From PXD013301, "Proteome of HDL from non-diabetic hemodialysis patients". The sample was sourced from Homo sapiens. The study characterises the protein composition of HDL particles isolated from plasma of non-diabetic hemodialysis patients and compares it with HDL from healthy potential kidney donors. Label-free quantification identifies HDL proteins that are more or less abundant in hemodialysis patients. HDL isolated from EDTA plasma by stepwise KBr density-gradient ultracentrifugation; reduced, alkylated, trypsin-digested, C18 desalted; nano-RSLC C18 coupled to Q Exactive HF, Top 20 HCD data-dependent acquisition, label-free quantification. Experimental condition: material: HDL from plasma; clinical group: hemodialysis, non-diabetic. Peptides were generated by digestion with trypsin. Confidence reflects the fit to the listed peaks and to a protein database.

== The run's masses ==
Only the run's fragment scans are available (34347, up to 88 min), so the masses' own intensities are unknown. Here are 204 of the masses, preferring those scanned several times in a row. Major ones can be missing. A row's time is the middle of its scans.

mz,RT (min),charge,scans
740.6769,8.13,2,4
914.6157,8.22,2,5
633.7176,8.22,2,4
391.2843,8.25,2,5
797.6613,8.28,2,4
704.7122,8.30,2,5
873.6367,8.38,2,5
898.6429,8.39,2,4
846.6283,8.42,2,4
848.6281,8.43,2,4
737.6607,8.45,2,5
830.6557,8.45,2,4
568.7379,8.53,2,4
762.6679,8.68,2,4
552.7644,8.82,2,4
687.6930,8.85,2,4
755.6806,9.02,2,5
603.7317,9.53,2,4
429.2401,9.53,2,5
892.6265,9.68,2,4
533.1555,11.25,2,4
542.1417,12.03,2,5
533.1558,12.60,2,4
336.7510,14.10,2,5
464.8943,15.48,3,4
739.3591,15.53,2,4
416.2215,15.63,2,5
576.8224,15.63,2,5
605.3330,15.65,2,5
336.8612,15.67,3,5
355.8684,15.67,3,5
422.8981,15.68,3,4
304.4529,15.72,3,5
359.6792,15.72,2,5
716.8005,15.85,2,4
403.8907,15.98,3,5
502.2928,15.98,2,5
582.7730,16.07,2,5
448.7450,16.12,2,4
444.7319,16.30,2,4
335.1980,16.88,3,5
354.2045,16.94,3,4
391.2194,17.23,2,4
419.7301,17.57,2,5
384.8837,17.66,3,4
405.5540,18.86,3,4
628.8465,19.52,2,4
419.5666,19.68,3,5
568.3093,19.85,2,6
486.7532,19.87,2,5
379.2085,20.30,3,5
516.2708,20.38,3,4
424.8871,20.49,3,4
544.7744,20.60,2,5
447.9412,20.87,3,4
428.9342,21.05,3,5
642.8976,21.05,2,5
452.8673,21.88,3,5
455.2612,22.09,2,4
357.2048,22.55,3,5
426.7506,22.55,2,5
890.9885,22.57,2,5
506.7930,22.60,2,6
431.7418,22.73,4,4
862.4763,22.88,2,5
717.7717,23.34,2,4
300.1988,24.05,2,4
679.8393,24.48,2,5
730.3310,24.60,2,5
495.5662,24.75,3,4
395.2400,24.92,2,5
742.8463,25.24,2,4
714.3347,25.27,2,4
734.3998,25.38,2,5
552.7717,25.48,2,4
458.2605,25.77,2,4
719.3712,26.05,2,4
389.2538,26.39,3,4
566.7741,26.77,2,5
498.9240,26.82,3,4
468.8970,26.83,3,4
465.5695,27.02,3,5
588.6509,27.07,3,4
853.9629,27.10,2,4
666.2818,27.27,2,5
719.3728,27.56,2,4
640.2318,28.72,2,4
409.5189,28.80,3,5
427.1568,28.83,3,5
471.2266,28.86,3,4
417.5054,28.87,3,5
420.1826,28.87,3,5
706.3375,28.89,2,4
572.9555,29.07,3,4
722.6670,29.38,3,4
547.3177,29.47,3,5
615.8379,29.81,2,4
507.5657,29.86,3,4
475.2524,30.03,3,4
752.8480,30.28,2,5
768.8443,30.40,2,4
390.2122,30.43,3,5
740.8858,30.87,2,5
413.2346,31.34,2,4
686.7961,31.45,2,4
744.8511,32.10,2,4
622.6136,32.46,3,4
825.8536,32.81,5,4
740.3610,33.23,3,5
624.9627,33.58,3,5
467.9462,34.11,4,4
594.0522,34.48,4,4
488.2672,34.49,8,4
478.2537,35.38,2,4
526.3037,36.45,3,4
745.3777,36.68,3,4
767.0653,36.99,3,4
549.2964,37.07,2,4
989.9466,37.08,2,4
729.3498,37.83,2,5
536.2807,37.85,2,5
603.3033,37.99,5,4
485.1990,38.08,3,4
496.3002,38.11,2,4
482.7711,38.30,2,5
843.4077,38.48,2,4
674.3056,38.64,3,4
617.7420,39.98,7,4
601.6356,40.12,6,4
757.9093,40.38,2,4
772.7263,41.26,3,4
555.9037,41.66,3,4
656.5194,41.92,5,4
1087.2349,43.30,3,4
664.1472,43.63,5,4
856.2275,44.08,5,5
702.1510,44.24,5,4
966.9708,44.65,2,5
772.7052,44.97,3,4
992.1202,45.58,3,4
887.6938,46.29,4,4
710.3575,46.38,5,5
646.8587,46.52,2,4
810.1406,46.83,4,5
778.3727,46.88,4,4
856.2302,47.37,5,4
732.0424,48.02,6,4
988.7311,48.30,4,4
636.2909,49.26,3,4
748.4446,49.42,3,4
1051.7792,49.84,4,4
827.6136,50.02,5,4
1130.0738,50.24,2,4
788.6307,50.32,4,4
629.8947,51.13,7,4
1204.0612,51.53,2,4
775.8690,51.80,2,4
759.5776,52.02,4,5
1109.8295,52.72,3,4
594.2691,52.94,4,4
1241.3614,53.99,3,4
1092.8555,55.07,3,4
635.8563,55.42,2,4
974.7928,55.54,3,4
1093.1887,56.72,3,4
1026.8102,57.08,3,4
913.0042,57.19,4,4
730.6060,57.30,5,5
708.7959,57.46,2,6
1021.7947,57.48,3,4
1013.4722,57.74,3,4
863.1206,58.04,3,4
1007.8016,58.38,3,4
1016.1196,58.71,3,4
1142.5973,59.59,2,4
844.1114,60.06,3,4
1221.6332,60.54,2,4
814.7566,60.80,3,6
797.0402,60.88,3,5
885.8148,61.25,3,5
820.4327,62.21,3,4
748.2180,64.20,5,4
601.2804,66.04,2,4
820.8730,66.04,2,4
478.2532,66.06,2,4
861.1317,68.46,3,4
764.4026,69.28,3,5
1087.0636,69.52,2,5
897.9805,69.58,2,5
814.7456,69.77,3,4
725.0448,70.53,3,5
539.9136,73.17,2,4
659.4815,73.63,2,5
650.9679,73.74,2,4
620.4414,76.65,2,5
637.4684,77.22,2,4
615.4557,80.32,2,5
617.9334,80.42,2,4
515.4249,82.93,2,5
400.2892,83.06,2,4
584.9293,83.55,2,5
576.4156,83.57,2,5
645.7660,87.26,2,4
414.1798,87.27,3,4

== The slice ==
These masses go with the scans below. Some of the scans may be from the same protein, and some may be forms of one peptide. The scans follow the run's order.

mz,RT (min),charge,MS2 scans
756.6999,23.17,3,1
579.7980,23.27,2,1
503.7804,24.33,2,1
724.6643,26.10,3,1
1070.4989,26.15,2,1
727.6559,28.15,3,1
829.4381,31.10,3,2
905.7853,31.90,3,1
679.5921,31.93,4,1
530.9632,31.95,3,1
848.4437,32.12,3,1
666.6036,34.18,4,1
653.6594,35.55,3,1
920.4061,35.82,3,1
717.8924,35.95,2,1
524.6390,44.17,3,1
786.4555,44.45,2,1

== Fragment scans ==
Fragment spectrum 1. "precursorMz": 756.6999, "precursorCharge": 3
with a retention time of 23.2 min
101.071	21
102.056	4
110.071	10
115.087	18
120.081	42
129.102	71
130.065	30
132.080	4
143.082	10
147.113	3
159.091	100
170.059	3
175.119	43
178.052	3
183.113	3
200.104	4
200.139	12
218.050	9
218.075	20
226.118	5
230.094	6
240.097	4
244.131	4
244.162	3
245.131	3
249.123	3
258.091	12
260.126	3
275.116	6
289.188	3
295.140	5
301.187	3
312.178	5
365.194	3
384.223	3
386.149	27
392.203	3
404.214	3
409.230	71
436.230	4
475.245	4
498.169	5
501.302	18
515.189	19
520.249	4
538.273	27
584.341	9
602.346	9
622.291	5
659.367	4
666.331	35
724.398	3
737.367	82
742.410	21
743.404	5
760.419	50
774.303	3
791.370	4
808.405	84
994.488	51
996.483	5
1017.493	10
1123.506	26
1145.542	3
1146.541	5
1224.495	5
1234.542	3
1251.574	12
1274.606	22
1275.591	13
Suggested sequence: KATTVTGTPC[+57.0215]QEWAAQEPHR (confident)
What each peak is: 101.071 -> immonium Q; 102.056 -> immonium E; 110.071 -> immonium H; 115.087 -> int(AA-CO); 143.082 -> int(AA); 159.091 -> immonium W; 175.119 -> y1; 183.113 -> b2-NH3; 200.104 -> int(AQ); 200.139 -> b2; 230.094 -> int(PC[+57.0215]-CO); 258.091 -> int(PC[+57.0215]); 260.126 -> int(TGT); 301.187 -> b3; 312.178 -> y2; 384.223 -> b4-H2O; 386.149 -> int(PC[+57.0215]Q); 392.203 -> y3-NH3; 409.230 -> y3; 501.302 -> b5; 515.189 -> int(PC[+57.0215]QE); 538.273 -> y4; 584.341 -> b6-H2O; 602.346 -> b6; 659.367 -> b7; 666.331 -> y5; 737.367 -> y6; 742.410 -> b8-H2O; 760.419 -> b8; 791.370 -> y7-NH3; 808.405 -> y7; 994.488 -> y8; 1017.493 -> b10; 1251.574 -> y10; 1274.606 -> b12

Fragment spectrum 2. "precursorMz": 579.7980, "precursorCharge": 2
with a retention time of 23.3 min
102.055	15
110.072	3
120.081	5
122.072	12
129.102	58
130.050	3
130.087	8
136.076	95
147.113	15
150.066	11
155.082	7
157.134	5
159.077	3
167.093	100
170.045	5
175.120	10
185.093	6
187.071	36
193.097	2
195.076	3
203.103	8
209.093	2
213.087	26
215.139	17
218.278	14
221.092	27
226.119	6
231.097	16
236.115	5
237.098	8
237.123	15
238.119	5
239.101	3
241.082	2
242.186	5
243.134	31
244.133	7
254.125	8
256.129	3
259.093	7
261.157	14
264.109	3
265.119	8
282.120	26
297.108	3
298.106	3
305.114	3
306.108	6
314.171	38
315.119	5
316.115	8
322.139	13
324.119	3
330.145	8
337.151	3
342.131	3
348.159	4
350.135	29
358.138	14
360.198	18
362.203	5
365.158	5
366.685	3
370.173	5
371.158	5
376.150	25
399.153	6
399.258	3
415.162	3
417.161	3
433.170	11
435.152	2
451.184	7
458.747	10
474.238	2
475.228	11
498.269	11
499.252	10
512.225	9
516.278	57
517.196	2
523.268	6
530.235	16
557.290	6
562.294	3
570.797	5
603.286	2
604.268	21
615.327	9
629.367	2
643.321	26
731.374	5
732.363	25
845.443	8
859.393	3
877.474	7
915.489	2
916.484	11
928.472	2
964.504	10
Suggested sequence: [+57.0215]-HSTFIPGTNK (likely) / H[+57.0215]STFIPGTNK (unlikely)
Same sequence; the site is what is uncertain.
What each peak is under the best match: 110.072 -> immonium H; 120.081 -> immonium F; 129.102 -> y1-H2O; 130.087 -> y1-NH3; 147.113 -> y1; 167.093 -> a1; 238.119 -> int(PGT-H2O); 254.125 -> a2; 256.129 -> int(PGT); 261.157 -> y2; 264.109 -> b2-H2O; 282.120 -> b2; 362.203 -> y3; 365.158 -> b3-H2O; 370.173 -> int(PGTN); 498.269 -> y5-H2O; 499.252 -> y5-NH3; 512.225 -> b4-H2O; 516.278 -> y5; 530.235 -> b4; 570.797 -> parent-H2O 2+; 615.327 -> a5; 629.367 -> y6; 643.321 -> b5; 877.474 -> y8; 964.504 -> y9

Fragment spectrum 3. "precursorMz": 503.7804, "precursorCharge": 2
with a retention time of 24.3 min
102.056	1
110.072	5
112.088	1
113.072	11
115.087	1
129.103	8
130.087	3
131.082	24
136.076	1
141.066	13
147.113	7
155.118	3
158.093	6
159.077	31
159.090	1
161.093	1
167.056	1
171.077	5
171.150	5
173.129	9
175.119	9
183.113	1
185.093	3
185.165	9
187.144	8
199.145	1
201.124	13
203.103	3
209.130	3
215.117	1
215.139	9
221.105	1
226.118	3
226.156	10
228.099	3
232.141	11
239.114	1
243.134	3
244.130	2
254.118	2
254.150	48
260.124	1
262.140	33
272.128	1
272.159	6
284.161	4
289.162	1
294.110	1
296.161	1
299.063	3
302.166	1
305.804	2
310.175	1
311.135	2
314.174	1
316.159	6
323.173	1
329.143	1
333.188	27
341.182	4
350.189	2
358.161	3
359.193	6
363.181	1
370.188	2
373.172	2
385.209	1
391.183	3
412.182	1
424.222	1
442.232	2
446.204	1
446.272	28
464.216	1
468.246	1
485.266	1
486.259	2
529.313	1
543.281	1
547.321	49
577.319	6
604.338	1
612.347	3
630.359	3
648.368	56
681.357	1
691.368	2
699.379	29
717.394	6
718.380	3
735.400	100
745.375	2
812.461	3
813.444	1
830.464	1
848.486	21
Suggested sequence: GTLSTTITGR (confident)
What each peak is: 112.088 -> immonium R-NH3; 131.082 -> a2; 141.066 -> b2-H2O; 158.093 -> y1-NH3; 159.077 -> b2; 173.129 -> int(LS-CO); 175.119 -> y1; 183.113 -> int(LS-H2O); 185.093 -> int(TT-H2O); 187.144 -> int(TL-CO); 201.124 -> int(LS); 203.103 -> int(TT); 215.117 -> y2-NH3; 215.139 -> int(TL); 232.141 -> y2; 254.150 -> b3-H2O; 272.159 -> b3; 316.159 -> y3-NH3; 333.188 -> y3; 341.182 -> b4-H2O; 359.193 -> b4; 442.232 -> b5-H2O; 446.272 -> y4; 529.313 -> y5-H2O; 543.281 -> b6-H2O; 547.321 -> y5; 630.359 -> y6-H2O; 648.368 -> y6; 717.394 -> y7-H2O; 718.380 -> y7-NH3; 735.400 -> y7; 848.486 -> y8

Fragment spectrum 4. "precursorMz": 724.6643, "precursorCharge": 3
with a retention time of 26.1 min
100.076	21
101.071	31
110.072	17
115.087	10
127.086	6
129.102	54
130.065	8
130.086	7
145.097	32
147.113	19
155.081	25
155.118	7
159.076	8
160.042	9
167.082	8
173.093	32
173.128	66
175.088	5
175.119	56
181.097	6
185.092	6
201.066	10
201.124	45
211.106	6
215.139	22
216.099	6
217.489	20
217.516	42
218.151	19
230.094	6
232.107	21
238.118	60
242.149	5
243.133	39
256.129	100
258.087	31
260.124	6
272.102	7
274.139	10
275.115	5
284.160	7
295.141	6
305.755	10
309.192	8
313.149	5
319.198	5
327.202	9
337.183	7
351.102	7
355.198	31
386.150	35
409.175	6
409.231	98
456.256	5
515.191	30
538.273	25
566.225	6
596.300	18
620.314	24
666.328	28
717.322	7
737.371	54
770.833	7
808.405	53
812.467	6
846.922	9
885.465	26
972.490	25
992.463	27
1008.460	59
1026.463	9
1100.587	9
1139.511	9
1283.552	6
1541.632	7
Relative to scan 1, the neutral mass is about 96.11 Da lighter. Recurring here: scan 1's y1, y3, y4, y5, y6 and y7.
Suggested sequence: ATTVTGTPC[+57.0215]QEW[+31.9898]AAQEPHR (probable)
What each peak is: 101.071 -> immonium Q; 110.072 -> immonium H; 145.097 -> a2; 155.081 -> b2-H2O; 159.076 -> int(TG); 173.093 -> b2; 173.128 -> int(TV-CO); 175.119 -> y1; 201.124 -> int(TV); 256.129 -> b3-H2O; 260.124 -> int(TGT); 274.139 -> b3; 355.198 -> b4-H2O; 386.150 -> int(PC[+57.0215]Q); 409.231 -> y3; 515.191 -> int(PC[+57.0215]QE); 538.273 -> y4; 666.328 -> y5; 737.371 -> y6; 770.833 -> y12 2+; 808.405 -> y7; 1008.460 -> y8-H2O; 1026.463 -> y8; 1283.552 -> y10

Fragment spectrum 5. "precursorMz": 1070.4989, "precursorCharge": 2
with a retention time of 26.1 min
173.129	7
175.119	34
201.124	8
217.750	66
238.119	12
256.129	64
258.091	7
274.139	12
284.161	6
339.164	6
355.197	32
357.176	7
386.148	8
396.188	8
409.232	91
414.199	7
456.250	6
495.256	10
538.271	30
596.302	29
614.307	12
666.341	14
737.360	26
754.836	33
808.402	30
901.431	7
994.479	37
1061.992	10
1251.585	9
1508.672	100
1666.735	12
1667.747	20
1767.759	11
Relative to scan 4, this peptide measures about 31.99 Da lighter. The peaks in common include that scan's b3, y1, y3, y4, y5, y6 and y7. Moved by the same mass, divided by the ion's charge: that scan's y8 to 994.479, y10 to 1251.585, y12 2+ to 754.836.
Suggested sequence: ATTVTGTPC[+57.0215]QEWAAQEPHR (confident)
What each peak is: 173.129 -> int(TV-CO); 175.119 -> y1; 201.124 -> int(TV); 256.129 -> b3-H2O; 258.091 -> int(PC[+57.0215]); 274.139 -> b3; 355.197 -> b4-H2O; 357.176 -> int(TGTP); 386.148 -> int(PC[+57.0215]Q); 409.232 -> y3; 456.250 -> b5-H2O; 538.271 -> y4; 614.307 -> b7-H2O; 666.341 -> y5; 737.360 -> y6; 754.836 -> y12 2+; 808.402 -> y7; 994.479 -> y8; 1061.992 -> parent-NH3 2+; 1251.585 -> y10; 1508.672 -> y12; 1666.735 -> y14; 1667.747 -> y14 isotope; 1767.759 -> y15

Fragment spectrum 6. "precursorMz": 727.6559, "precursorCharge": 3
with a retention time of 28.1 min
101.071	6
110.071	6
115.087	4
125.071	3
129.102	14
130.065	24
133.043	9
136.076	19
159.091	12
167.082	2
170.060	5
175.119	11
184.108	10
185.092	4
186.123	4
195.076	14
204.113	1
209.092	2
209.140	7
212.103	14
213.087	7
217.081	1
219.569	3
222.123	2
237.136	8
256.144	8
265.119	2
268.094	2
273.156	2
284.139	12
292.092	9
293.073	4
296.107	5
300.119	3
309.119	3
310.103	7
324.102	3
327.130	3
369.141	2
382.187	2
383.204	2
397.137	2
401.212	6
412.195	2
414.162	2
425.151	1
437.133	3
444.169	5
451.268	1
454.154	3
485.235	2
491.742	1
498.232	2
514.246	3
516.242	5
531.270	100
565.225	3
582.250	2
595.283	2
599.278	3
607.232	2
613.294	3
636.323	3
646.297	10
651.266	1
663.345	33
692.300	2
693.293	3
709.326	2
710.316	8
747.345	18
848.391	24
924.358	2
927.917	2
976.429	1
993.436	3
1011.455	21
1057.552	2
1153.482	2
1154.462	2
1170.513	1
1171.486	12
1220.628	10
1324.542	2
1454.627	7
Suggested sequence: NPDSGKQPWC[+57.0215]YTTDPC[+57.0215]VR (confident)
What each peak is: 101.071 -> immonium Q; 133.043 -> immonium C(cam); 136.076 -> immonium Y; 159.091 -> immonium W; 175.119 -> y1; 184.108 -> a2; 185.092 -> int(PD-CO); 186.123 -> int(GK); 195.076 -> b2-NH3; 212.103 -> b2; 213.087 -> int(PD); 217.081 -> int(TD); 256.144 -> int(PW-CO); 265.119 -> int(YT); 273.156 -> int(SGK); 284.139 -> int(PW); 296.107 -> int(C[+57.0215]Y-CO); 300.119 -> int(PDS); 309.119 -> b3-H2O; 310.103 -> b3-NH3; 324.102 -> int(C[+57.0215]Y); 327.130 -> b3; 397.137 -> b4-NH3; 401.212 -> int(SGKQ); 412.195 -> int(QPW); 414.162 -> b4; 425.151 -> int(C[+57.0215]YT); 444.169 -> int(PWC[+57.0215]); 454.154 -> b5-NH3; 485.235 -> int(PDSGK); 514.246 -> y4-NH3; 531.270 -> y4; 582.250 -> b6-NH3; 599.278 -> b6; 607.232 -> int(PWC[+57.0215]Y); 613.294 -> int(PDSGKQ); 646.297 -> y5; 709.326 -> b7-H2O; 710.316 -> b7-NH3; 747.345 -> y6; 848.391 -> y7; 927.917 -> y15 2+; 976.429 -> y16-H2O 2+; 993.436 -> b9-NH3; 1011.455 -> y8; 1153.482 -> b10-NH3; 1154.462 -> y9-NH3; 1171.486 -> y9; 1454.627 -> y11

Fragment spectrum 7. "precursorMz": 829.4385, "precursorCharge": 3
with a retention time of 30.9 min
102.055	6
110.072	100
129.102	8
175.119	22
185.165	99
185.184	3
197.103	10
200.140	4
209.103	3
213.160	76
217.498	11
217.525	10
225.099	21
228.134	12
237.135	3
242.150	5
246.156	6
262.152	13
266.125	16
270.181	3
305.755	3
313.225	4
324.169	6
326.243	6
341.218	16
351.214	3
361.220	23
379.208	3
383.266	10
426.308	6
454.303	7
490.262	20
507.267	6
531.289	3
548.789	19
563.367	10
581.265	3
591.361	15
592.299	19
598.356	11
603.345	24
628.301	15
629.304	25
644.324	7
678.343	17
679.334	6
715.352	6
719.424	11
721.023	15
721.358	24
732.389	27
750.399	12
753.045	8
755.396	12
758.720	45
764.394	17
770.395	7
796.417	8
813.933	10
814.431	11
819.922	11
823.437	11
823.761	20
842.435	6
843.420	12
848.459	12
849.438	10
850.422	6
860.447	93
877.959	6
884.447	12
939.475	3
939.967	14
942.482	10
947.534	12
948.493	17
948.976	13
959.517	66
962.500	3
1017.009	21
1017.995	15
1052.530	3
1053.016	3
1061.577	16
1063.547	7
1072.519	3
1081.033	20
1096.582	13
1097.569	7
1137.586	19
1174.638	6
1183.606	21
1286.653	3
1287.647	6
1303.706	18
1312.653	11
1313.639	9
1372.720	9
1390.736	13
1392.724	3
Suggested sequence: VILGAHQEVNLESHVQEIEVSR (confident)
What each peak is: 102.055 -> immonium E; 110.072 -> immonium H; 175.119 -> y1; 185.165 -> a2; 197.103 -> int(SH-CO); 200.140 -> int(NL-CO); 209.103 -> int(AH); 213.160 -> b2; 225.099 -> int(SH); 228.134 -> int(NL); 237.135 -> int(HV); 242.150 -> int(LGA); 262.152 -> y2; 266.125 -> int(HQ); 324.169 -> int(SHV); 326.243 -> b3; 351.214 -> b7-H2O 2+; 361.220 -> y3; 379.208 -> int(LGAH); 383.266 -> b4; 426.308 -> a5; 454.303 -> b5; 490.262 -> y4; 531.289 -> b10 2+; 548.789 -> y9 2+; 563.367 -> a6; 591.361 -> b6; 592.299 -> y10 2+; 603.345 -> y5; 715.352 -> y6-NH3; 719.424 -> b7; 721.023 -> y19 3+; 721.358 -> y19 3+ isotope; 732.389 -> y6; 755.396 -> b14-H2O 2+; 758.720 -> y20 3+; 764.394 -> b14 2+; 770.395 -> y13 2+; 796.417 -> y21 3+; 813.933 -> b15 2+; 814.431 -> b15 2+ isotope; 819.922 -> y14 2+; 823.437 -> parent-H2O 3+; 823.761 -> parent-NH3 3+; 842.435 -> y7-H2O; 843.420 -> y7-NH3; 848.459 -> b8; 860.447 -> y7; 877.959 -> b16 2+; 884.447 -> y15 2+; 939.475 -> y16-H2O 2+; 939.967 -> y16-NH3 2+; 942.482 -> b17 2+; 947.534 -> b9; 948.493 -> y16 2+; 959.517 -> y8; 1017.009 -> y17 2+; 1052.530 -> y18 2+; 1061.577 -> b10; 1063.547 -> b19 2+; 1072.519 -> y19-NH3 2+; 1081.033 -> y19 2+; 1096.582 -> y9; 1137.586 -> y20 2+; 1174.638 -> b11; 1183.606 -> y10; 1286.653 -> b12-NH3; 1303.706 -> b12; 1312.653 -> y11; 1372.720 -> b13-H2O; 1390.736 -> b13

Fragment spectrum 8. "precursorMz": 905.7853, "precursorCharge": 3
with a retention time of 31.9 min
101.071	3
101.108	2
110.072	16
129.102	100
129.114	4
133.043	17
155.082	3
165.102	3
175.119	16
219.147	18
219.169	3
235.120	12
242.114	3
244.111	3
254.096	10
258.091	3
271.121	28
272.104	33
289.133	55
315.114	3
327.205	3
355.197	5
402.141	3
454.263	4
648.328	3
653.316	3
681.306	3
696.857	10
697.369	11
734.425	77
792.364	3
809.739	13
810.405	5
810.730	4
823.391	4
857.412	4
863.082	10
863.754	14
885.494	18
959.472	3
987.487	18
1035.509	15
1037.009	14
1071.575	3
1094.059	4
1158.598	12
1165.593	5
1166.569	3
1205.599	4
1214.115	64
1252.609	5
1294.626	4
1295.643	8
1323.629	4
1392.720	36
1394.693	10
Suggested sequence: KC[+57.0215]PGSIVGGC[+57.0215]VAHPHSWPWQVSLR (probable)
What each peak is: 101.071 -> immonium Q; 101.108 -> a1; 110.072 -> immonium H; 129.114 -> immonium R; 133.043 -> immonium C(cam); 155.082 -> int(PG); 175.119 -> y1; 235.120 -> int(HP); 242.114 -> int(PGS); 258.091 -> int(C[+57.0215]P); 271.121 -> b2-H2O; 272.104 -> b2-NH3; 289.133 -> b2; 315.114 -> int(C[+57.0215]PG); 327.205 -> int(IVGG); 355.197 -> int(PGSI); 402.141 -> int(C[+57.0215]PGS); 454.263 -> int(PGSIV); 648.328 -> y10 2+; 653.316 -> b13-H2O 2+; 696.857 -> y11 2+; 809.739 -> y22 3+; 863.082 -> y23 3+; 885.494 -> y7; 987.487 -> y17 2+; 1037.009 -> y18 2+; 1071.575 -> y8; 1158.598 -> y9; 1165.593 -> y21 2+; 1205.599 -> y22-NH3 2+; 1214.115 -> y22 2+; 1295.643 -> y10; 1323.629 -> b13; 1392.720 -> y11

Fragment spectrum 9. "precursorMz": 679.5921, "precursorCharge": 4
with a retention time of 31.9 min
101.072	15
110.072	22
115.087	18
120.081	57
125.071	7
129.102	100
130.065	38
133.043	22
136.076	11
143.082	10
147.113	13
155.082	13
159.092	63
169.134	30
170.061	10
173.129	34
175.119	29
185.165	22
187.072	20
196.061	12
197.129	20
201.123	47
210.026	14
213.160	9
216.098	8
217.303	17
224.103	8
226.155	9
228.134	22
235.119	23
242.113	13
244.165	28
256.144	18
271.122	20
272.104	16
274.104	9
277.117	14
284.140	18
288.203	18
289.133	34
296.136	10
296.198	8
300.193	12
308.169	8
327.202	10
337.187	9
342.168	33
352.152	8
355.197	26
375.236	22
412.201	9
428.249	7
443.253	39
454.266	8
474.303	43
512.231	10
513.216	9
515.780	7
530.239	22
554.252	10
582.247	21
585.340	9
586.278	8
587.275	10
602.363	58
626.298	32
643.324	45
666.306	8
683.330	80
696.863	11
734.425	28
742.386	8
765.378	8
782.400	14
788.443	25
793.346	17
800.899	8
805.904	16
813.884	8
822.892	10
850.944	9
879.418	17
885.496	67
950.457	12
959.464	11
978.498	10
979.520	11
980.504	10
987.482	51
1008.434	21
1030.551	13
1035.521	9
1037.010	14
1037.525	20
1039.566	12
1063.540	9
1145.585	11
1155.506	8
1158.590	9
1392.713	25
The same neutral mass as scan 8, in a different charge state and at about the same time. Shared peaks include scan 8's b2, y1, y7, y11, y11 2+, y17 2+ and y18 2+.
Suggested sequence: KC[+57.0215]PGSIVGGC[+57.0215]VAHPHSWPWQVSLR (confident)
What each peak is: 101.072 -> immonium Q; 110.072 -> immonium H; 133.043 -> immonium C(cam); 159.092 -> immonium W; 175.119 -> y1; 224.103 -> int(PGS-H2O); 242.113 -> int(PGS); 271.122 -> b2-H2O; 272.104 -> b2-NH3; 288.203 -> y2; 289.133 -> b2; 300.193 -> int(SIV); 308.169 -> int(VAH); 327.202 -> int(IVGG); 355.197 -> int(PGSI); 375.236 -> y3; 412.201 -> int(PWQ); 428.249 -> int(QVSL); 443.253 -> y7 2+; 454.266 -> int(PGSIV); 474.303 -> y4; 512.231 -> b5-H2O; 513.216 -> b5-NH3; 530.239 -> b5; 585.340 -> y5-NH3; 602.363 -> y5; 626.298 -> b6-NH3; 643.324 -> b6; 696.863 -> y11 2+; 742.386 -> b7; 788.443 -> y6; 813.884 -> b16-H2O 2+; 822.892 -> b16 2+; 885.496 -> y7; 950.457 -> y16-NH3 2+; 987.482 -> y17 2+; 1037.010 -> y18 2+; 1392.713 -> y11

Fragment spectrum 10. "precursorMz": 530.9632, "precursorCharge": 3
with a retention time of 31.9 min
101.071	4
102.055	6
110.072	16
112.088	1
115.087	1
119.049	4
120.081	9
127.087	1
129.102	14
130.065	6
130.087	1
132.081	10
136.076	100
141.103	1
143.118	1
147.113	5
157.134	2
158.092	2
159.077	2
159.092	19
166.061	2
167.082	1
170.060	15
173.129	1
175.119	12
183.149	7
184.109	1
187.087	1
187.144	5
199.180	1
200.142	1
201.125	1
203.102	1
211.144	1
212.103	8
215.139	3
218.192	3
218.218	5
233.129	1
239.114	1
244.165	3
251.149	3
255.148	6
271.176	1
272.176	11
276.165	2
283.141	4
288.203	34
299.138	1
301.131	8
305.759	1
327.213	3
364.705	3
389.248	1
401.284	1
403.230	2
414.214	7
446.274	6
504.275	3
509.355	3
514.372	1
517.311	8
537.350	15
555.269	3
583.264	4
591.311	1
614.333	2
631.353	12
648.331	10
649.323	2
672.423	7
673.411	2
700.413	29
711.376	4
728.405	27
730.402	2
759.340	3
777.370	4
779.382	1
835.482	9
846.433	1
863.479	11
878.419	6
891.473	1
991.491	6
Suggested sequence: [+57.0215]-RIPLYYPNAGLTR (likely)
What each peak is: 112.088 -> immonium R-NH3; 136.076 -> immonium Y; 158.092 -> y1-NH3; 175.119 -> y1; 183.149 -> int(IP-CO); 184.109 -> int(PN-CO); 187.144 -> int(LT-CO); 211.144 -> int(IP); 212.103 -> int(PN); 215.139 -> int(LT); 276.165 -> y2; 283.141 -> int(PNA); 327.213 -> b2; 364.705 -> y7 2+; 389.248 -> y3; 446.274 -> y4; 509.355 -> a4; 517.311 -> y5; 537.350 -> b4; 614.333 -> y6-NH3; 631.353 -> y6; 672.423 -> a5; 700.413 -> b5; 711.376 -> y7-NH3; 728.405 -> y7; 835.482 -> a6; 863.479 -> b6; 891.473 -> y8

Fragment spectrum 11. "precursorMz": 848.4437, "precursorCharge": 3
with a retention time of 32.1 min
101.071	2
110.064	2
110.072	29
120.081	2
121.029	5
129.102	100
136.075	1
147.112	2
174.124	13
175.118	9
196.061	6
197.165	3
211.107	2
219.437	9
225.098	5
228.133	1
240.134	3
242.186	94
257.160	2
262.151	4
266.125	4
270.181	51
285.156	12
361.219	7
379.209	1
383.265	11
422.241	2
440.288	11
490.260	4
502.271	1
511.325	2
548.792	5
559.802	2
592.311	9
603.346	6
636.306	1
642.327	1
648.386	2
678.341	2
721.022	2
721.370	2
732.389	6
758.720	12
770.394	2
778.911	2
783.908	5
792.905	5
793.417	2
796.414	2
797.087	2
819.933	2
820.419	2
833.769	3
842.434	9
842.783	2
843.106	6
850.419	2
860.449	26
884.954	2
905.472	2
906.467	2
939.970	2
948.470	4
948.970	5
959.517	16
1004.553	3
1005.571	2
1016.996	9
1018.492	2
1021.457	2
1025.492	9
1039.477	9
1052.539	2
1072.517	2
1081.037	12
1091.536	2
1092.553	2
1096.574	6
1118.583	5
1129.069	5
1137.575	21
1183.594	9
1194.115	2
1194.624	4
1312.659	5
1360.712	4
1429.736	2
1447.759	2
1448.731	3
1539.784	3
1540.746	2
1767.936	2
Relative to scan 7, the neutral mass is about 57.02 Da heavier. Shared peaks include that scan's y14 2+, y17 2+, y18 2+, y19 2+, y19 3+, y20 2+, y20 3+ and y21 3+. Shifted by that mass: scan 7's b2 to 270.181, b3 to 383.265, b4 to 440.288, b5 to 511.325, b6 to 648.386.
Suggested sequence: [+57.0215]-VILGAHQEVNLESHVQEIEVSR (likely)
What each peak is: 101.071 -> immonium Q; 110.072 -> immonium H; 129.102 -> a1; 175.118 -> y1; 225.098 -> int(SH); 228.133 -> int(NL); 242.186 -> a2; 262.151 -> y2; 266.125 -> int(HQ); 270.181 -> b2; 361.219 -> y3; 379.209 -> int(LGAH); 383.265 -> b3; 440.288 -> b4; 490.260 -> y4; 511.325 -> b5; 548.792 -> y9 2+; 559.802 -> b10 2+; 592.311 -> y10 2+; 603.346 -> y5; 648.386 -> b6; 721.022 -> y19 3+; 732.389 -> y6; 758.720 -> y20 3+; 770.394 -> y13 2+; 783.908 -> b14-H2O 2+; 792.905 -> b14 2+; 796.414 -> y21 3+; 819.933 -> y14 2+; 842.434 -> b15 2+; 842.783 -> parent-NH3 3+; 860.449 -> y7; 905.472 -> b8; 906.467 -> b16 2+; 939.970 -> y16-NH3 2+; 948.470 -> y16 2+; 948.970 -> y16 2+ isotope; 959.517 -> y8; 1004.553 -> b9; 1016.996 -> y17 2+; 1052.539 -> y18 2+; 1072.517 -> y19-NH3 2+; 1081.037 -> y19 2+; 1096.574 -> y9; 1118.583 -> b10; 1129.069 -> y20-NH3 2+; 1137.575 -> y20 2+; 1183.594 -> y10; 1194.115 -> y21 2+; 1194.624 -> y21 2+ isotope; 1312.659 -> y11; 1360.712 -> b12; 1429.736 -> b13-H2O; 1447.759 -> b13; 1539.784 -> y13

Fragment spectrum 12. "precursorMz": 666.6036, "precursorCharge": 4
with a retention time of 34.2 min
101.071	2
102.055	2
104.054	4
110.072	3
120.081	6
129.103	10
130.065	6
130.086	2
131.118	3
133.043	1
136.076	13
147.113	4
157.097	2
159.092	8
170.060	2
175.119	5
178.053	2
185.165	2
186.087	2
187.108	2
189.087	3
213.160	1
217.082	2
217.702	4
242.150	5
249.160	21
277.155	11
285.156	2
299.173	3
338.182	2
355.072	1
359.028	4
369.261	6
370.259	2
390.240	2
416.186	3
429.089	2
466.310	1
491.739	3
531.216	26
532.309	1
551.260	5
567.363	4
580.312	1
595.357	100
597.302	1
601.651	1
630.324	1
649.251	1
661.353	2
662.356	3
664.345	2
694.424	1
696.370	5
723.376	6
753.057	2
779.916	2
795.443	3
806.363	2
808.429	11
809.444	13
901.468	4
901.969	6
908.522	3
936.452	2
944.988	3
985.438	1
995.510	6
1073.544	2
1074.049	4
Suggested sequence: YILQGVTSWGLGC[+57.0215]ARPNKPGVYAR (probable)
What each peak is: 101.071 -> immonium Q; 133.043 -> immonium C(cam); 136.076 -> immonium Y; 159.092 -> immonium W; 175.119 -> y1; 249.160 -> a2; 277.155 -> b2; 285.156 -> int(QGV); 299.173 -> int(LQG); 390.240 -> b3; 630.324 -> y17 3+; 662.356 -> y6; 723.376 -> y13 2+; 779.916 -> y14 2+; 808.429 -> y15 2+; 901.468 -> y16 2+; 901.969 -> y16 2+ isotope; 944.988 -> y17 2+; 995.510 -> y18 2+; 1073.544 -> y20 2+; 1074.049 -> y20 2+ isotope
Further peaks fit a co-eluting peptide: LVRPEVDVM[+15.9949]C[+57.0215]TAFHDNEETFLK [z=4] - 147.113 -> y1; 213.160 -> b2; 369.261 -> b3; 466.310 -> b4; 595.357 -> b5; 694.424 -> b6; 908.522 -> b8

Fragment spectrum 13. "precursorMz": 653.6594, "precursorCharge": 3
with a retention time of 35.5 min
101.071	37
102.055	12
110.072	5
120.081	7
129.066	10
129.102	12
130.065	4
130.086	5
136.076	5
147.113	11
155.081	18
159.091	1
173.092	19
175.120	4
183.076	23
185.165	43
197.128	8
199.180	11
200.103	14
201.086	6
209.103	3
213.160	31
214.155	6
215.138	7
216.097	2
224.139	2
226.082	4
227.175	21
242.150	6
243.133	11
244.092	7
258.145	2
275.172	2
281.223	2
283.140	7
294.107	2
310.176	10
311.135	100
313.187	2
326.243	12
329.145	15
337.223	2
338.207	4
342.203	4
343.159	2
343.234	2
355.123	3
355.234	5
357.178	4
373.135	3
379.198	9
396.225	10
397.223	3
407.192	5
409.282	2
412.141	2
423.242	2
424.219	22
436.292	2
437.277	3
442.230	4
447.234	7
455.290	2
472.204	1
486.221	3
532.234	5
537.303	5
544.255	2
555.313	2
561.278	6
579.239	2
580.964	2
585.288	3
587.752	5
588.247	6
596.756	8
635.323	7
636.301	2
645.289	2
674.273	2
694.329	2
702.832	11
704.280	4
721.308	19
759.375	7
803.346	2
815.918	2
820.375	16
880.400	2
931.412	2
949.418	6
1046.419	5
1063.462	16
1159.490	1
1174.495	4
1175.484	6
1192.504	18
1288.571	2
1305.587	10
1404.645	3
Suggested sequence: EAQLLVIENEVC[+57.0215]NHYK (confident)
What each peak is: 101.071 -> immonium Q; 102.055 -> a1; 110.072 -> immonium H; 129.102 -> y1-H2O; 130.086 -> y1-NH3; 136.076 -> immonium Y; 147.113 -> y1; 173.092 -> a2; 183.076 -> b2-H2O; 185.165 -> int(LV-CO); 199.180 -> int(LL-CO); 200.103 -> int(AQ); 201.086 -> b2; 213.160 -> int(LV); 214.155 -> int(QL-CO); 215.138 -> int(IE-CO); 216.097 -> int(EN-CO); 226.082 -> int(EN-H2O); 227.175 -> int(LL); 242.150 -> int(QL); 243.133 -> int(IE); 244.092 -> int(EN); 310.176 -> y2; 311.135 -> b3-H2O; 313.187 -> int(AQL); 326.243 -> int(LLV); 329.145 -> b3; 342.203 -> int(VIE); 343.159 -> int(NEV); 355.123 -> int(ENE-H2O); 355.234 -> int(QLL); 357.178 -> int(IEN); 373.135 -> int(ENE); 412.141 -> int(C[+57.0215]NH); 424.219 -> b4-H2O; 442.230 -> b4; 447.234 -> y3; 455.290 -> int(LVIE); 472.204 -> int(ENEV); 486.221 -> int(IENE); 532.234 -> y8 2+; 537.303 -> b5-H2O; 544.255 -> y4-NH3; 555.313 -> b5; 561.278 -> y4; 587.752 -> y9-H2O 2+; 588.247 -> y9-NH3 2+; 596.756 -> y9 2+; 702.832 -> y11 2+; 704.280 -> y5-NH3; 721.308 -> y5; 759.375 -> y12 2+; 803.346 -> y6-NH3; 815.918 -> y13 2+; 820.375 -> y6; 931.412 -> y7-H2O; 949.418 -> y7; 1063.462 -> y8; 1174.495 -> y9-H2O; 1175.484 -> y9-NH3; 1192.504 -> y9; 1288.571 -> y10-NH3; 1305.587 -> y10; 1404.645 -> y11

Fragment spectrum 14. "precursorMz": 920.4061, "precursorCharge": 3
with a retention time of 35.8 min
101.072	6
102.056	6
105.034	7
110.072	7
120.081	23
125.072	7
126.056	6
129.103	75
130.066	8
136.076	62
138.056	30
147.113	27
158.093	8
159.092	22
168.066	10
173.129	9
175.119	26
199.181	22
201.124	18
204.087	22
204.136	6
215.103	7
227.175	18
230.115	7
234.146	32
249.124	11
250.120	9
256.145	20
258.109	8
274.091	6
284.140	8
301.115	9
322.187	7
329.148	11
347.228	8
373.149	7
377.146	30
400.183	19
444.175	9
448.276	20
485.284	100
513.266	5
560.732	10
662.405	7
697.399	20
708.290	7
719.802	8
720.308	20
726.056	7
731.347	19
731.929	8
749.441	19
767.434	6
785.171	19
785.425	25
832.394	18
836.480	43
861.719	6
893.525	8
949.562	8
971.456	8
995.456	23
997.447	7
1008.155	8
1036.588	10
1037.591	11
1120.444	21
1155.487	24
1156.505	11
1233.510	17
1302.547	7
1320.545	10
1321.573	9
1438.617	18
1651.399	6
Suggested sequence: NYC[+57.0215]RNPDAEISPWC[+57.0215]YTMDPNVR as its M+1 isotope (probable)
What each peak is: 102.056 -> immonium E; 136.076 -> immonium Y; 158.093 -> y1-NH3; 159.092 -> immonium W; 175.119 -> y1; 250.120 -> a2; 485.284 -> y4; 560.732 -> b9 2+; 708.290 -> b5; 719.802 -> y11 2+; 720.308 -> y11 2+ isotope; 731.347 -> y6; 832.394 -> y7; 995.456 -> y8; 1120.444 -> b9; 1155.487 -> y9; 1233.510 -> b10; 1302.547 -> b11-H2O; 1320.545 -> b11; 1438.617 -> y11

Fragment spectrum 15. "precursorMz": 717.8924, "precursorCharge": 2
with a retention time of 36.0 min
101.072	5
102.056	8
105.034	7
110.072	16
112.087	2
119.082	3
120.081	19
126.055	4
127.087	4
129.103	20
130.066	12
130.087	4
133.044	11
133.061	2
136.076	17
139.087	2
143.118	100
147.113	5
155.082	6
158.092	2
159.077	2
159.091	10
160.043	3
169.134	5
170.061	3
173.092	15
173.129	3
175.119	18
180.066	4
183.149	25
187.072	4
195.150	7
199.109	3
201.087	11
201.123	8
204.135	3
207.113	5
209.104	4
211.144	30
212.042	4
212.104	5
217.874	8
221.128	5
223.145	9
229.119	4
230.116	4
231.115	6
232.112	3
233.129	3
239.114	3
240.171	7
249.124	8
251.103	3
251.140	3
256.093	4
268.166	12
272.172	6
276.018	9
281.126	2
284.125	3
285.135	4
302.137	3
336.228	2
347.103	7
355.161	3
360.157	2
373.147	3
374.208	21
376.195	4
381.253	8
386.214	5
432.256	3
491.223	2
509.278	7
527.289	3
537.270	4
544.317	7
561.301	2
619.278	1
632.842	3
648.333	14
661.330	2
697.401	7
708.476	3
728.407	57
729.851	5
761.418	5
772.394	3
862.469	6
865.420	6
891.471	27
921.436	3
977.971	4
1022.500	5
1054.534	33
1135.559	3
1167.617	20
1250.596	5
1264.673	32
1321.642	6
Suggested sequence: [+57.0215]-IPLYYPNAGLTR (probable)
What each peak is: 112.087 -> immonium R-NH3; 136.076 -> immonium Y; 143.118 -> a1; 158.092 -> y1-NH3; 175.119 -> y1; 240.171 -> a2; 268.166 -> b2; 374.208 -> int(PLY); 381.253 -> b3; 537.270 -> int(PLYY); 544.317 -> b4; 632.842 -> y11 2+; 728.407 -> y7; 891.471 -> y8; 1054.534 -> y9; 1167.617 -> y10; 1264.673 -> y11

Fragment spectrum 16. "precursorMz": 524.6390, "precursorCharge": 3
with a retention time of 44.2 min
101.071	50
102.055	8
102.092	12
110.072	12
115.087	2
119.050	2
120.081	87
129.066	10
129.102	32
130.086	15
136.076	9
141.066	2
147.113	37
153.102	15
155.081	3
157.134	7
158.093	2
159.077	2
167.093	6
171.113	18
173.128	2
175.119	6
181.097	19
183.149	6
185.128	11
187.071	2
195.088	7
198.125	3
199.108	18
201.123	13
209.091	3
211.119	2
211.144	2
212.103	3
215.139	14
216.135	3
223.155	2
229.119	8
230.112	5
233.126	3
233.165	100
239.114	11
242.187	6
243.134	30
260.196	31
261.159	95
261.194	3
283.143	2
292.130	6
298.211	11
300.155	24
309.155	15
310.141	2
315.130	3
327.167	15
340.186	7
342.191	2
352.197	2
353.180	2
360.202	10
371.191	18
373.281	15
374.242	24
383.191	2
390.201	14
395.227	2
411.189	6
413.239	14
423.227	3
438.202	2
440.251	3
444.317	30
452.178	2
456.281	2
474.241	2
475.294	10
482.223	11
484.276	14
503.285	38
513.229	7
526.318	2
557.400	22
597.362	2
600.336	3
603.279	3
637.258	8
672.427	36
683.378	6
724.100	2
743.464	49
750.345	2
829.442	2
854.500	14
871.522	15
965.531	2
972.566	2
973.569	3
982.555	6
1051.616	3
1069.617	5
Suggested sequence: LFLEPTQADIALLK (confident)
What each peak is: 101.071 -> immonium Q; 102.055 -> immonium E; 120.081 -> immonium F; 129.102 -> y1-H2O; 130.086 -> y1-NH3; 147.113 -> y1; 157.134 -> int(IA-CO); 159.077 -> int(AD-CO); 171.113 -> int(PT-CO); 181.097 -> int(PT-H2O); 185.128 -> int(IA); 187.071 -> int(AD); 199.108 -> int(PT); 201.123 -> int(DI-CO); 212.103 -> int(TQ-H2O); 215.139 -> int(LE-CO); 229.119 -> int(DI); 230.112 -> int(TQ); 233.165 -> a2; 242.187 -> y2-H2O; 243.134 -> int(LE); 260.196 -> y2; 261.159 -> b2; 298.211 -> int(IAL); 300.155 -> int(ADI); 309.155 -> int(PTQ-H2O); 315.130 -> int(QAD); 327.167 -> int(PTQ); 340.186 -> int(LEP); 371.191 -> int(ADIA); 373.281 -> y3; 374.242 -> b3; 390.201 -> int(FLE); 413.239 -> int(DIAL); 444.317 -> y4; 475.294 -> a4; 503.285 -> b4; 513.229 -> int(PTQAD); 557.400 -> y5; 600.336 -> b5; 672.427 -> y6; 683.378 -> b6-H2O; 743.464 -> y7; 829.442 -> b7; 854.500 -> y8-NH3; 871.522 -> y8; 972.566 -> y9; 973.569 -> y9 isotope; 1051.616 -> y10-H2O; 1069.617 -> y10

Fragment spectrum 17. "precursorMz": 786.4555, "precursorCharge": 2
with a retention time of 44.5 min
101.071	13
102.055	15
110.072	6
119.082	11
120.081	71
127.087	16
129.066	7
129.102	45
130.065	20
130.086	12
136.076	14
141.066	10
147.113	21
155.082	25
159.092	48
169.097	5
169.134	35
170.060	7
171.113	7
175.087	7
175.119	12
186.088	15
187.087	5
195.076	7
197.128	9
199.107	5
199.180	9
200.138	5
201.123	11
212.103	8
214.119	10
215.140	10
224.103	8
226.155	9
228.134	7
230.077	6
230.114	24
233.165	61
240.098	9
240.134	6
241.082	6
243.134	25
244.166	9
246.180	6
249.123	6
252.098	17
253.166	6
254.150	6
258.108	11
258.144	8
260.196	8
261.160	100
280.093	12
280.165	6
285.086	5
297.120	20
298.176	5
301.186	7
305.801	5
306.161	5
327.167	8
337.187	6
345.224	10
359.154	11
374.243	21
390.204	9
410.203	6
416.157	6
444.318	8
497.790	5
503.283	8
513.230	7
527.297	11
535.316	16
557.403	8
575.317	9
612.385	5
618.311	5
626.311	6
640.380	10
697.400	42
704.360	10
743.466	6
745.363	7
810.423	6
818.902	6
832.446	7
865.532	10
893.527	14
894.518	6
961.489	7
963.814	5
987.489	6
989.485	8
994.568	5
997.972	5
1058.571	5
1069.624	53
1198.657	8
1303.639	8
Same neutral mass as scan 16, in a different charge state and at about the same time. Recurring here: scan 16's b3, b4, y1, y2, y4, y5, y7 and y10.
Suggested sequence: LFLEPTQADIALLK (confident)
What each peak is: 101.071 -> immonium Q; 102.055 -> immonium E; 120.081 -> immonium F; 129.102 -> y1-H2O; 130.086 -> y1-NH3; 147.113 -> y1; 233.165 -> a2; 260.196 -> y2; 261.160 -> b2; 327.167 -> int(PTQ); 374.243 -> b3; 390.204 -> int(FLE); 444.318 -> y4; 503.283 -> b4; 513.230 -> int(PTQAD); 535.316 -> y10 2+; 557.403 -> y5; 626.311 -> int(PTQADI); 743.466 -> y7; 1069.624 -> y10; 1198.657 -> y11

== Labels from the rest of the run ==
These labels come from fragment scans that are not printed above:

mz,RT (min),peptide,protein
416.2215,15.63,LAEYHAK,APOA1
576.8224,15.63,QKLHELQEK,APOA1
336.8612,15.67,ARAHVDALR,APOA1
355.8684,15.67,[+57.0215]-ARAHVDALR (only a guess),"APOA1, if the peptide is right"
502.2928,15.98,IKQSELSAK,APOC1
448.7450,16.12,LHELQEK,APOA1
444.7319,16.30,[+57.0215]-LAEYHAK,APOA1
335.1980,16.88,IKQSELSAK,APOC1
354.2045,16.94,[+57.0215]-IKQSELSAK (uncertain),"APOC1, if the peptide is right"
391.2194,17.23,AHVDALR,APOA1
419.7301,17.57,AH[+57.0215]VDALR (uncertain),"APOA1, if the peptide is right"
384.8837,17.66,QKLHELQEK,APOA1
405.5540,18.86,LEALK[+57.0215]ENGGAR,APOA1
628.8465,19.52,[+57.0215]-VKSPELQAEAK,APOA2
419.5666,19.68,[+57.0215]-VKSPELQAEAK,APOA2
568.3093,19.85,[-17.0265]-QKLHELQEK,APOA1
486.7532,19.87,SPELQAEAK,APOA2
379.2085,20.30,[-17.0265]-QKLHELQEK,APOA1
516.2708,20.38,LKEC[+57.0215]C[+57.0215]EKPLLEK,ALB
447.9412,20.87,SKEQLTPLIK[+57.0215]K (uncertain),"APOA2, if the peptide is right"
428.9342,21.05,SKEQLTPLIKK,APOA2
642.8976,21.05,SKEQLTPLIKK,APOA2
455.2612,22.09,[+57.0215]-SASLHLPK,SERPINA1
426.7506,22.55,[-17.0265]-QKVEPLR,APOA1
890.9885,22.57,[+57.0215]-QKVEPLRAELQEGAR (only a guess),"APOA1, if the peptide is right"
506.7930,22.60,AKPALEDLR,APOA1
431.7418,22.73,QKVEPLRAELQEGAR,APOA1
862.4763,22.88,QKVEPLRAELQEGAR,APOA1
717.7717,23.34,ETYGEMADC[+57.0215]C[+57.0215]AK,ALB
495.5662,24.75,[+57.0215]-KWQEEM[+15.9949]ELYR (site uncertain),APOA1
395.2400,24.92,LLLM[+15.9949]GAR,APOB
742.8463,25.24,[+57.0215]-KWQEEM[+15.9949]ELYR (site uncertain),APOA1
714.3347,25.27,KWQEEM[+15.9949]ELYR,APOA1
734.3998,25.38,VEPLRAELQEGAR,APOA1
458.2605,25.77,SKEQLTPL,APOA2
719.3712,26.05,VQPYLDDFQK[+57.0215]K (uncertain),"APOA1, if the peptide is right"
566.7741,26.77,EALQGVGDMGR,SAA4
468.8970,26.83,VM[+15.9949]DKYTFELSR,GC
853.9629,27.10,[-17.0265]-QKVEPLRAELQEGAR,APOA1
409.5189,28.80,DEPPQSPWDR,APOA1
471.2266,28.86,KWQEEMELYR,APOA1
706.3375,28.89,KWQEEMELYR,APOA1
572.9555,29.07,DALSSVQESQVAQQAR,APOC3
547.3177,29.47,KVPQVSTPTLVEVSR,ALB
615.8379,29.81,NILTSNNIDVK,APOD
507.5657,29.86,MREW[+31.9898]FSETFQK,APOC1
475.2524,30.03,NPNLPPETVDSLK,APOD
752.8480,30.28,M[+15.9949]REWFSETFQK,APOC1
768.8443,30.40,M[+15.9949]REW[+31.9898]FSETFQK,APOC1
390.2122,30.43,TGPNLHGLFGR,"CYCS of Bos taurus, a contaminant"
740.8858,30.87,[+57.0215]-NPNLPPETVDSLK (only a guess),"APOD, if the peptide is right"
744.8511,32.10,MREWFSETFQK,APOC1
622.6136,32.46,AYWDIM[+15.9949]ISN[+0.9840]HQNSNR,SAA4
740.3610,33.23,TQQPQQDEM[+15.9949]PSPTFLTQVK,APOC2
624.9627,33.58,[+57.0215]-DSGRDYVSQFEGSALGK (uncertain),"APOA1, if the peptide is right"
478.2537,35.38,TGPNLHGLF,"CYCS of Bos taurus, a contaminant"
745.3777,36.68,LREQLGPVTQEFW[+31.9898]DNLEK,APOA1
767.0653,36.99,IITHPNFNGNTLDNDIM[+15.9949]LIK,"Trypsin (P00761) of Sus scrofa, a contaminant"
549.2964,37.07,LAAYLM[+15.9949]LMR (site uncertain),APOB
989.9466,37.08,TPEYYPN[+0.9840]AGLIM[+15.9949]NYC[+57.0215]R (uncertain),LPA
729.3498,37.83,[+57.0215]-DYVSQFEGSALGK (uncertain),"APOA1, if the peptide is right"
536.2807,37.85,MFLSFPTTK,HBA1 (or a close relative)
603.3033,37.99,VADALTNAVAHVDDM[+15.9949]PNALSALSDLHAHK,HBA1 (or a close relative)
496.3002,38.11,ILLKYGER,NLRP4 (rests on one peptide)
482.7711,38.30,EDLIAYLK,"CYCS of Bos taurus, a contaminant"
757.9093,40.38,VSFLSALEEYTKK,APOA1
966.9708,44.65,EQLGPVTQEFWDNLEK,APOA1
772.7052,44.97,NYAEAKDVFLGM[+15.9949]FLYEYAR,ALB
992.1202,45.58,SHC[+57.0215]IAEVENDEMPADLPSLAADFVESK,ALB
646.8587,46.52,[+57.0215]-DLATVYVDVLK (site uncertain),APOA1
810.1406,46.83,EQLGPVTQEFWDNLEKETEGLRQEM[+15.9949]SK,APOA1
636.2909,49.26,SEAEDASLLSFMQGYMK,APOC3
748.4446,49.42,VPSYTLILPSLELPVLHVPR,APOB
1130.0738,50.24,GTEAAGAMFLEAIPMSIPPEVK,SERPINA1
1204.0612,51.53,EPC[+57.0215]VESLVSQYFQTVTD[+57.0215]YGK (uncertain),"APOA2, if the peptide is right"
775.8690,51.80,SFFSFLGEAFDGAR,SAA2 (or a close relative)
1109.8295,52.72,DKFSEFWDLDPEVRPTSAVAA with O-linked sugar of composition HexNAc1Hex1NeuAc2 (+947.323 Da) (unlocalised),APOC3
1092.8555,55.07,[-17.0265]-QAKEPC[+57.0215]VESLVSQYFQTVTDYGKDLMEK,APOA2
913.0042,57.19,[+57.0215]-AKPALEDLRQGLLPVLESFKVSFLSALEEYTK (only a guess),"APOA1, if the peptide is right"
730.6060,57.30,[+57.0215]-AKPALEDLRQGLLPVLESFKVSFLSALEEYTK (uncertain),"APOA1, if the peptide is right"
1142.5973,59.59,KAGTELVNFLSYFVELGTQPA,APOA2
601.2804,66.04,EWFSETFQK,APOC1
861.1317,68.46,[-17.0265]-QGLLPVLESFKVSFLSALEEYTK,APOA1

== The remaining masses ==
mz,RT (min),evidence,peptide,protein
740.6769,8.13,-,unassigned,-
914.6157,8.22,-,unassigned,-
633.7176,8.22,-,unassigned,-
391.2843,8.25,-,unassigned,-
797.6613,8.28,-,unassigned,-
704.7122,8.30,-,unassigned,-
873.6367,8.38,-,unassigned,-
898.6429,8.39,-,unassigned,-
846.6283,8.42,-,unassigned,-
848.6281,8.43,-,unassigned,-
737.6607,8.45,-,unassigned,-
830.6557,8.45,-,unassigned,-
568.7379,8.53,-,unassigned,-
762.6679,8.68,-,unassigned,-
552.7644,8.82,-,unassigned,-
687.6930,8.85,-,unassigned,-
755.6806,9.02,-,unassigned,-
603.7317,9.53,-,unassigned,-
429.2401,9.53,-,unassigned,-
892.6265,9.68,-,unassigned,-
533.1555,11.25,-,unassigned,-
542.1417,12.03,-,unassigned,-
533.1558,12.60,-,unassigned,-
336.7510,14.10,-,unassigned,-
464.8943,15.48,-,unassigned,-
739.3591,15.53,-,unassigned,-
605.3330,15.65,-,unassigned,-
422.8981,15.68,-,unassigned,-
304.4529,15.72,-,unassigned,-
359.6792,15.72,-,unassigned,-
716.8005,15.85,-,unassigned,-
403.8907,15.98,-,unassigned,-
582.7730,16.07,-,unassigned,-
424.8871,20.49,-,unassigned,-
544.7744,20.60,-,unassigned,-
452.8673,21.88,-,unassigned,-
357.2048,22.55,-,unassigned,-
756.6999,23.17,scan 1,KATTVTGTPC[+57.0215]QEWAAQEPHR,LPA
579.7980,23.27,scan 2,[+57.0215]-HSTFIPGTNK (site uncertain),LPA
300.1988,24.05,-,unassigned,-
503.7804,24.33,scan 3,GTLSTTITGR,LPA
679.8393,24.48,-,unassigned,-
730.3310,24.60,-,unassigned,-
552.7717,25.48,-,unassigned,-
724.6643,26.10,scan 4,ATTVTGTPC[+57.0215]QEW[+31.9898]AAQEPHR,LPA
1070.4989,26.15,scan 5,ATTVTGTPC[+57.0215]QEWAAQEPHR,LPA
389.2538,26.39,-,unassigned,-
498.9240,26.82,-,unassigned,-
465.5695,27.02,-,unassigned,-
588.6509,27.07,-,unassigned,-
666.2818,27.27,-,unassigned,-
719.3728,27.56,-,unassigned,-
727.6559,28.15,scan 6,NPDSGKQPWC[+57.0215]YTTDPC[+57.0215]VR,LPA
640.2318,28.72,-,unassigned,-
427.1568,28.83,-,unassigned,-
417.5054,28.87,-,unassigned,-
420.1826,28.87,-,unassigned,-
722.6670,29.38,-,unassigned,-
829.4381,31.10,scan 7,VILGAHQEVNLESHVQEIEVSR,LPA
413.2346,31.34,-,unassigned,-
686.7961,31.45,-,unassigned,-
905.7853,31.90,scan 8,KC[+57.0215]PGSIVGGC[+57.0215]VAHPHSWPWQVSLR,LPA
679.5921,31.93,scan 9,KC[+57.0215]PGSIVGGC[+57.0215]VAHPHSWPWQVSLR,LPA
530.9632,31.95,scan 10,[+57.0215]-RIPLYYPNAGLTR (uncertain),"LPA, if the peptide is right"
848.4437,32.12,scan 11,[+57.0215]-VILGAHQEVNLESHVQEIEVSR (uncertain),"LPA, if the peptide is right"
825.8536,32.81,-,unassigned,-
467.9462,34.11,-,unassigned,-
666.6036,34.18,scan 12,YILQGVTSWGLGC[+57.0215]ARPNKPGVYAR,LPA
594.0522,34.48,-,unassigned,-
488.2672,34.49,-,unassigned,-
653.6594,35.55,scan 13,EAQLLVIENEVC[+57.0215]NHYK,LPA
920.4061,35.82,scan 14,NYC[+57.0215]RNPDAEISPWC[+57.0215]YTMDPNVR as its M+1 isotope,LPA
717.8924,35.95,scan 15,[+57.0215]-IPLYYPNAGLTR,LPA
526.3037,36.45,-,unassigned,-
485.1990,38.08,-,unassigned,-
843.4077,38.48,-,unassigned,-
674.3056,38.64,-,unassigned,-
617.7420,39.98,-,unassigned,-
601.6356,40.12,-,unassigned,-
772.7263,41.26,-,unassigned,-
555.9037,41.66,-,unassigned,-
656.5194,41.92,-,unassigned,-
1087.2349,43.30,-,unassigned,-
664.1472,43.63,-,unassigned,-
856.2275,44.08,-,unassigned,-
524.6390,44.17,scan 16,LFLEPTQADIALLK,LPA
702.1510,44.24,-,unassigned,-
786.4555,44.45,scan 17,LFLEPTQADIALLK,LPA
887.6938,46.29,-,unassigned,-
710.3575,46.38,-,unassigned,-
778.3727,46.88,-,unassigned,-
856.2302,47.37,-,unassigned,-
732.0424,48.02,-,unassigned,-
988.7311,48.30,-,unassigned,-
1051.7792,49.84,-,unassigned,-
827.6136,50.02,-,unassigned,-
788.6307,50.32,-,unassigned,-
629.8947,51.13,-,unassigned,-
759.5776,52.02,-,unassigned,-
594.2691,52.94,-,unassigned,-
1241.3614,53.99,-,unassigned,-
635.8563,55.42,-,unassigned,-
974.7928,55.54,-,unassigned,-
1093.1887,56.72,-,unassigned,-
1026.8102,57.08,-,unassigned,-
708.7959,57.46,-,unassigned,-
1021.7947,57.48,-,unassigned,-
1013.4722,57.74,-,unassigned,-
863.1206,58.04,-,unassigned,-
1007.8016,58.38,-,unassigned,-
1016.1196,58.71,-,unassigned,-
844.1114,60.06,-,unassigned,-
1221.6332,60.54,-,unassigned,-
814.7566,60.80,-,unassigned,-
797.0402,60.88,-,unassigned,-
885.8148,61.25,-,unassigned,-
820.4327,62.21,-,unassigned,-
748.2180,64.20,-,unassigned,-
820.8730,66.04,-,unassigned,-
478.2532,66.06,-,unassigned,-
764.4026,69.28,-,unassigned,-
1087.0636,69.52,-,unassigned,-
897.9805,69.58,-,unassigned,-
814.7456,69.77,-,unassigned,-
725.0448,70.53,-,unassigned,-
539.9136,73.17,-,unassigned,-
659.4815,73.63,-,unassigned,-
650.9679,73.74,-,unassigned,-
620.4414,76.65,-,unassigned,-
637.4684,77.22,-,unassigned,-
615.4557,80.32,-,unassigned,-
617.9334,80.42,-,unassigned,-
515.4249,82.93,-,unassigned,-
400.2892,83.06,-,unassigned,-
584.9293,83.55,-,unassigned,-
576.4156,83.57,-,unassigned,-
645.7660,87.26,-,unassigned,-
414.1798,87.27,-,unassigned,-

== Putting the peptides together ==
- Scans 1, 2, 3, 4, 5, 6, 7, 8, 9, 12, 13, 14, 15, 16 and 17: 12 peptides of Apolipoprotein(a) (LPA, P08519). These scans cover residues 1215-1236, 1398-1407, 1423-1434, 1553-1570, 1732-1761, 1815-1838, 1874-1909, 1957-1972 and 2002-2025 of its 2040 residues. Scans 10 and 11 may belong here too.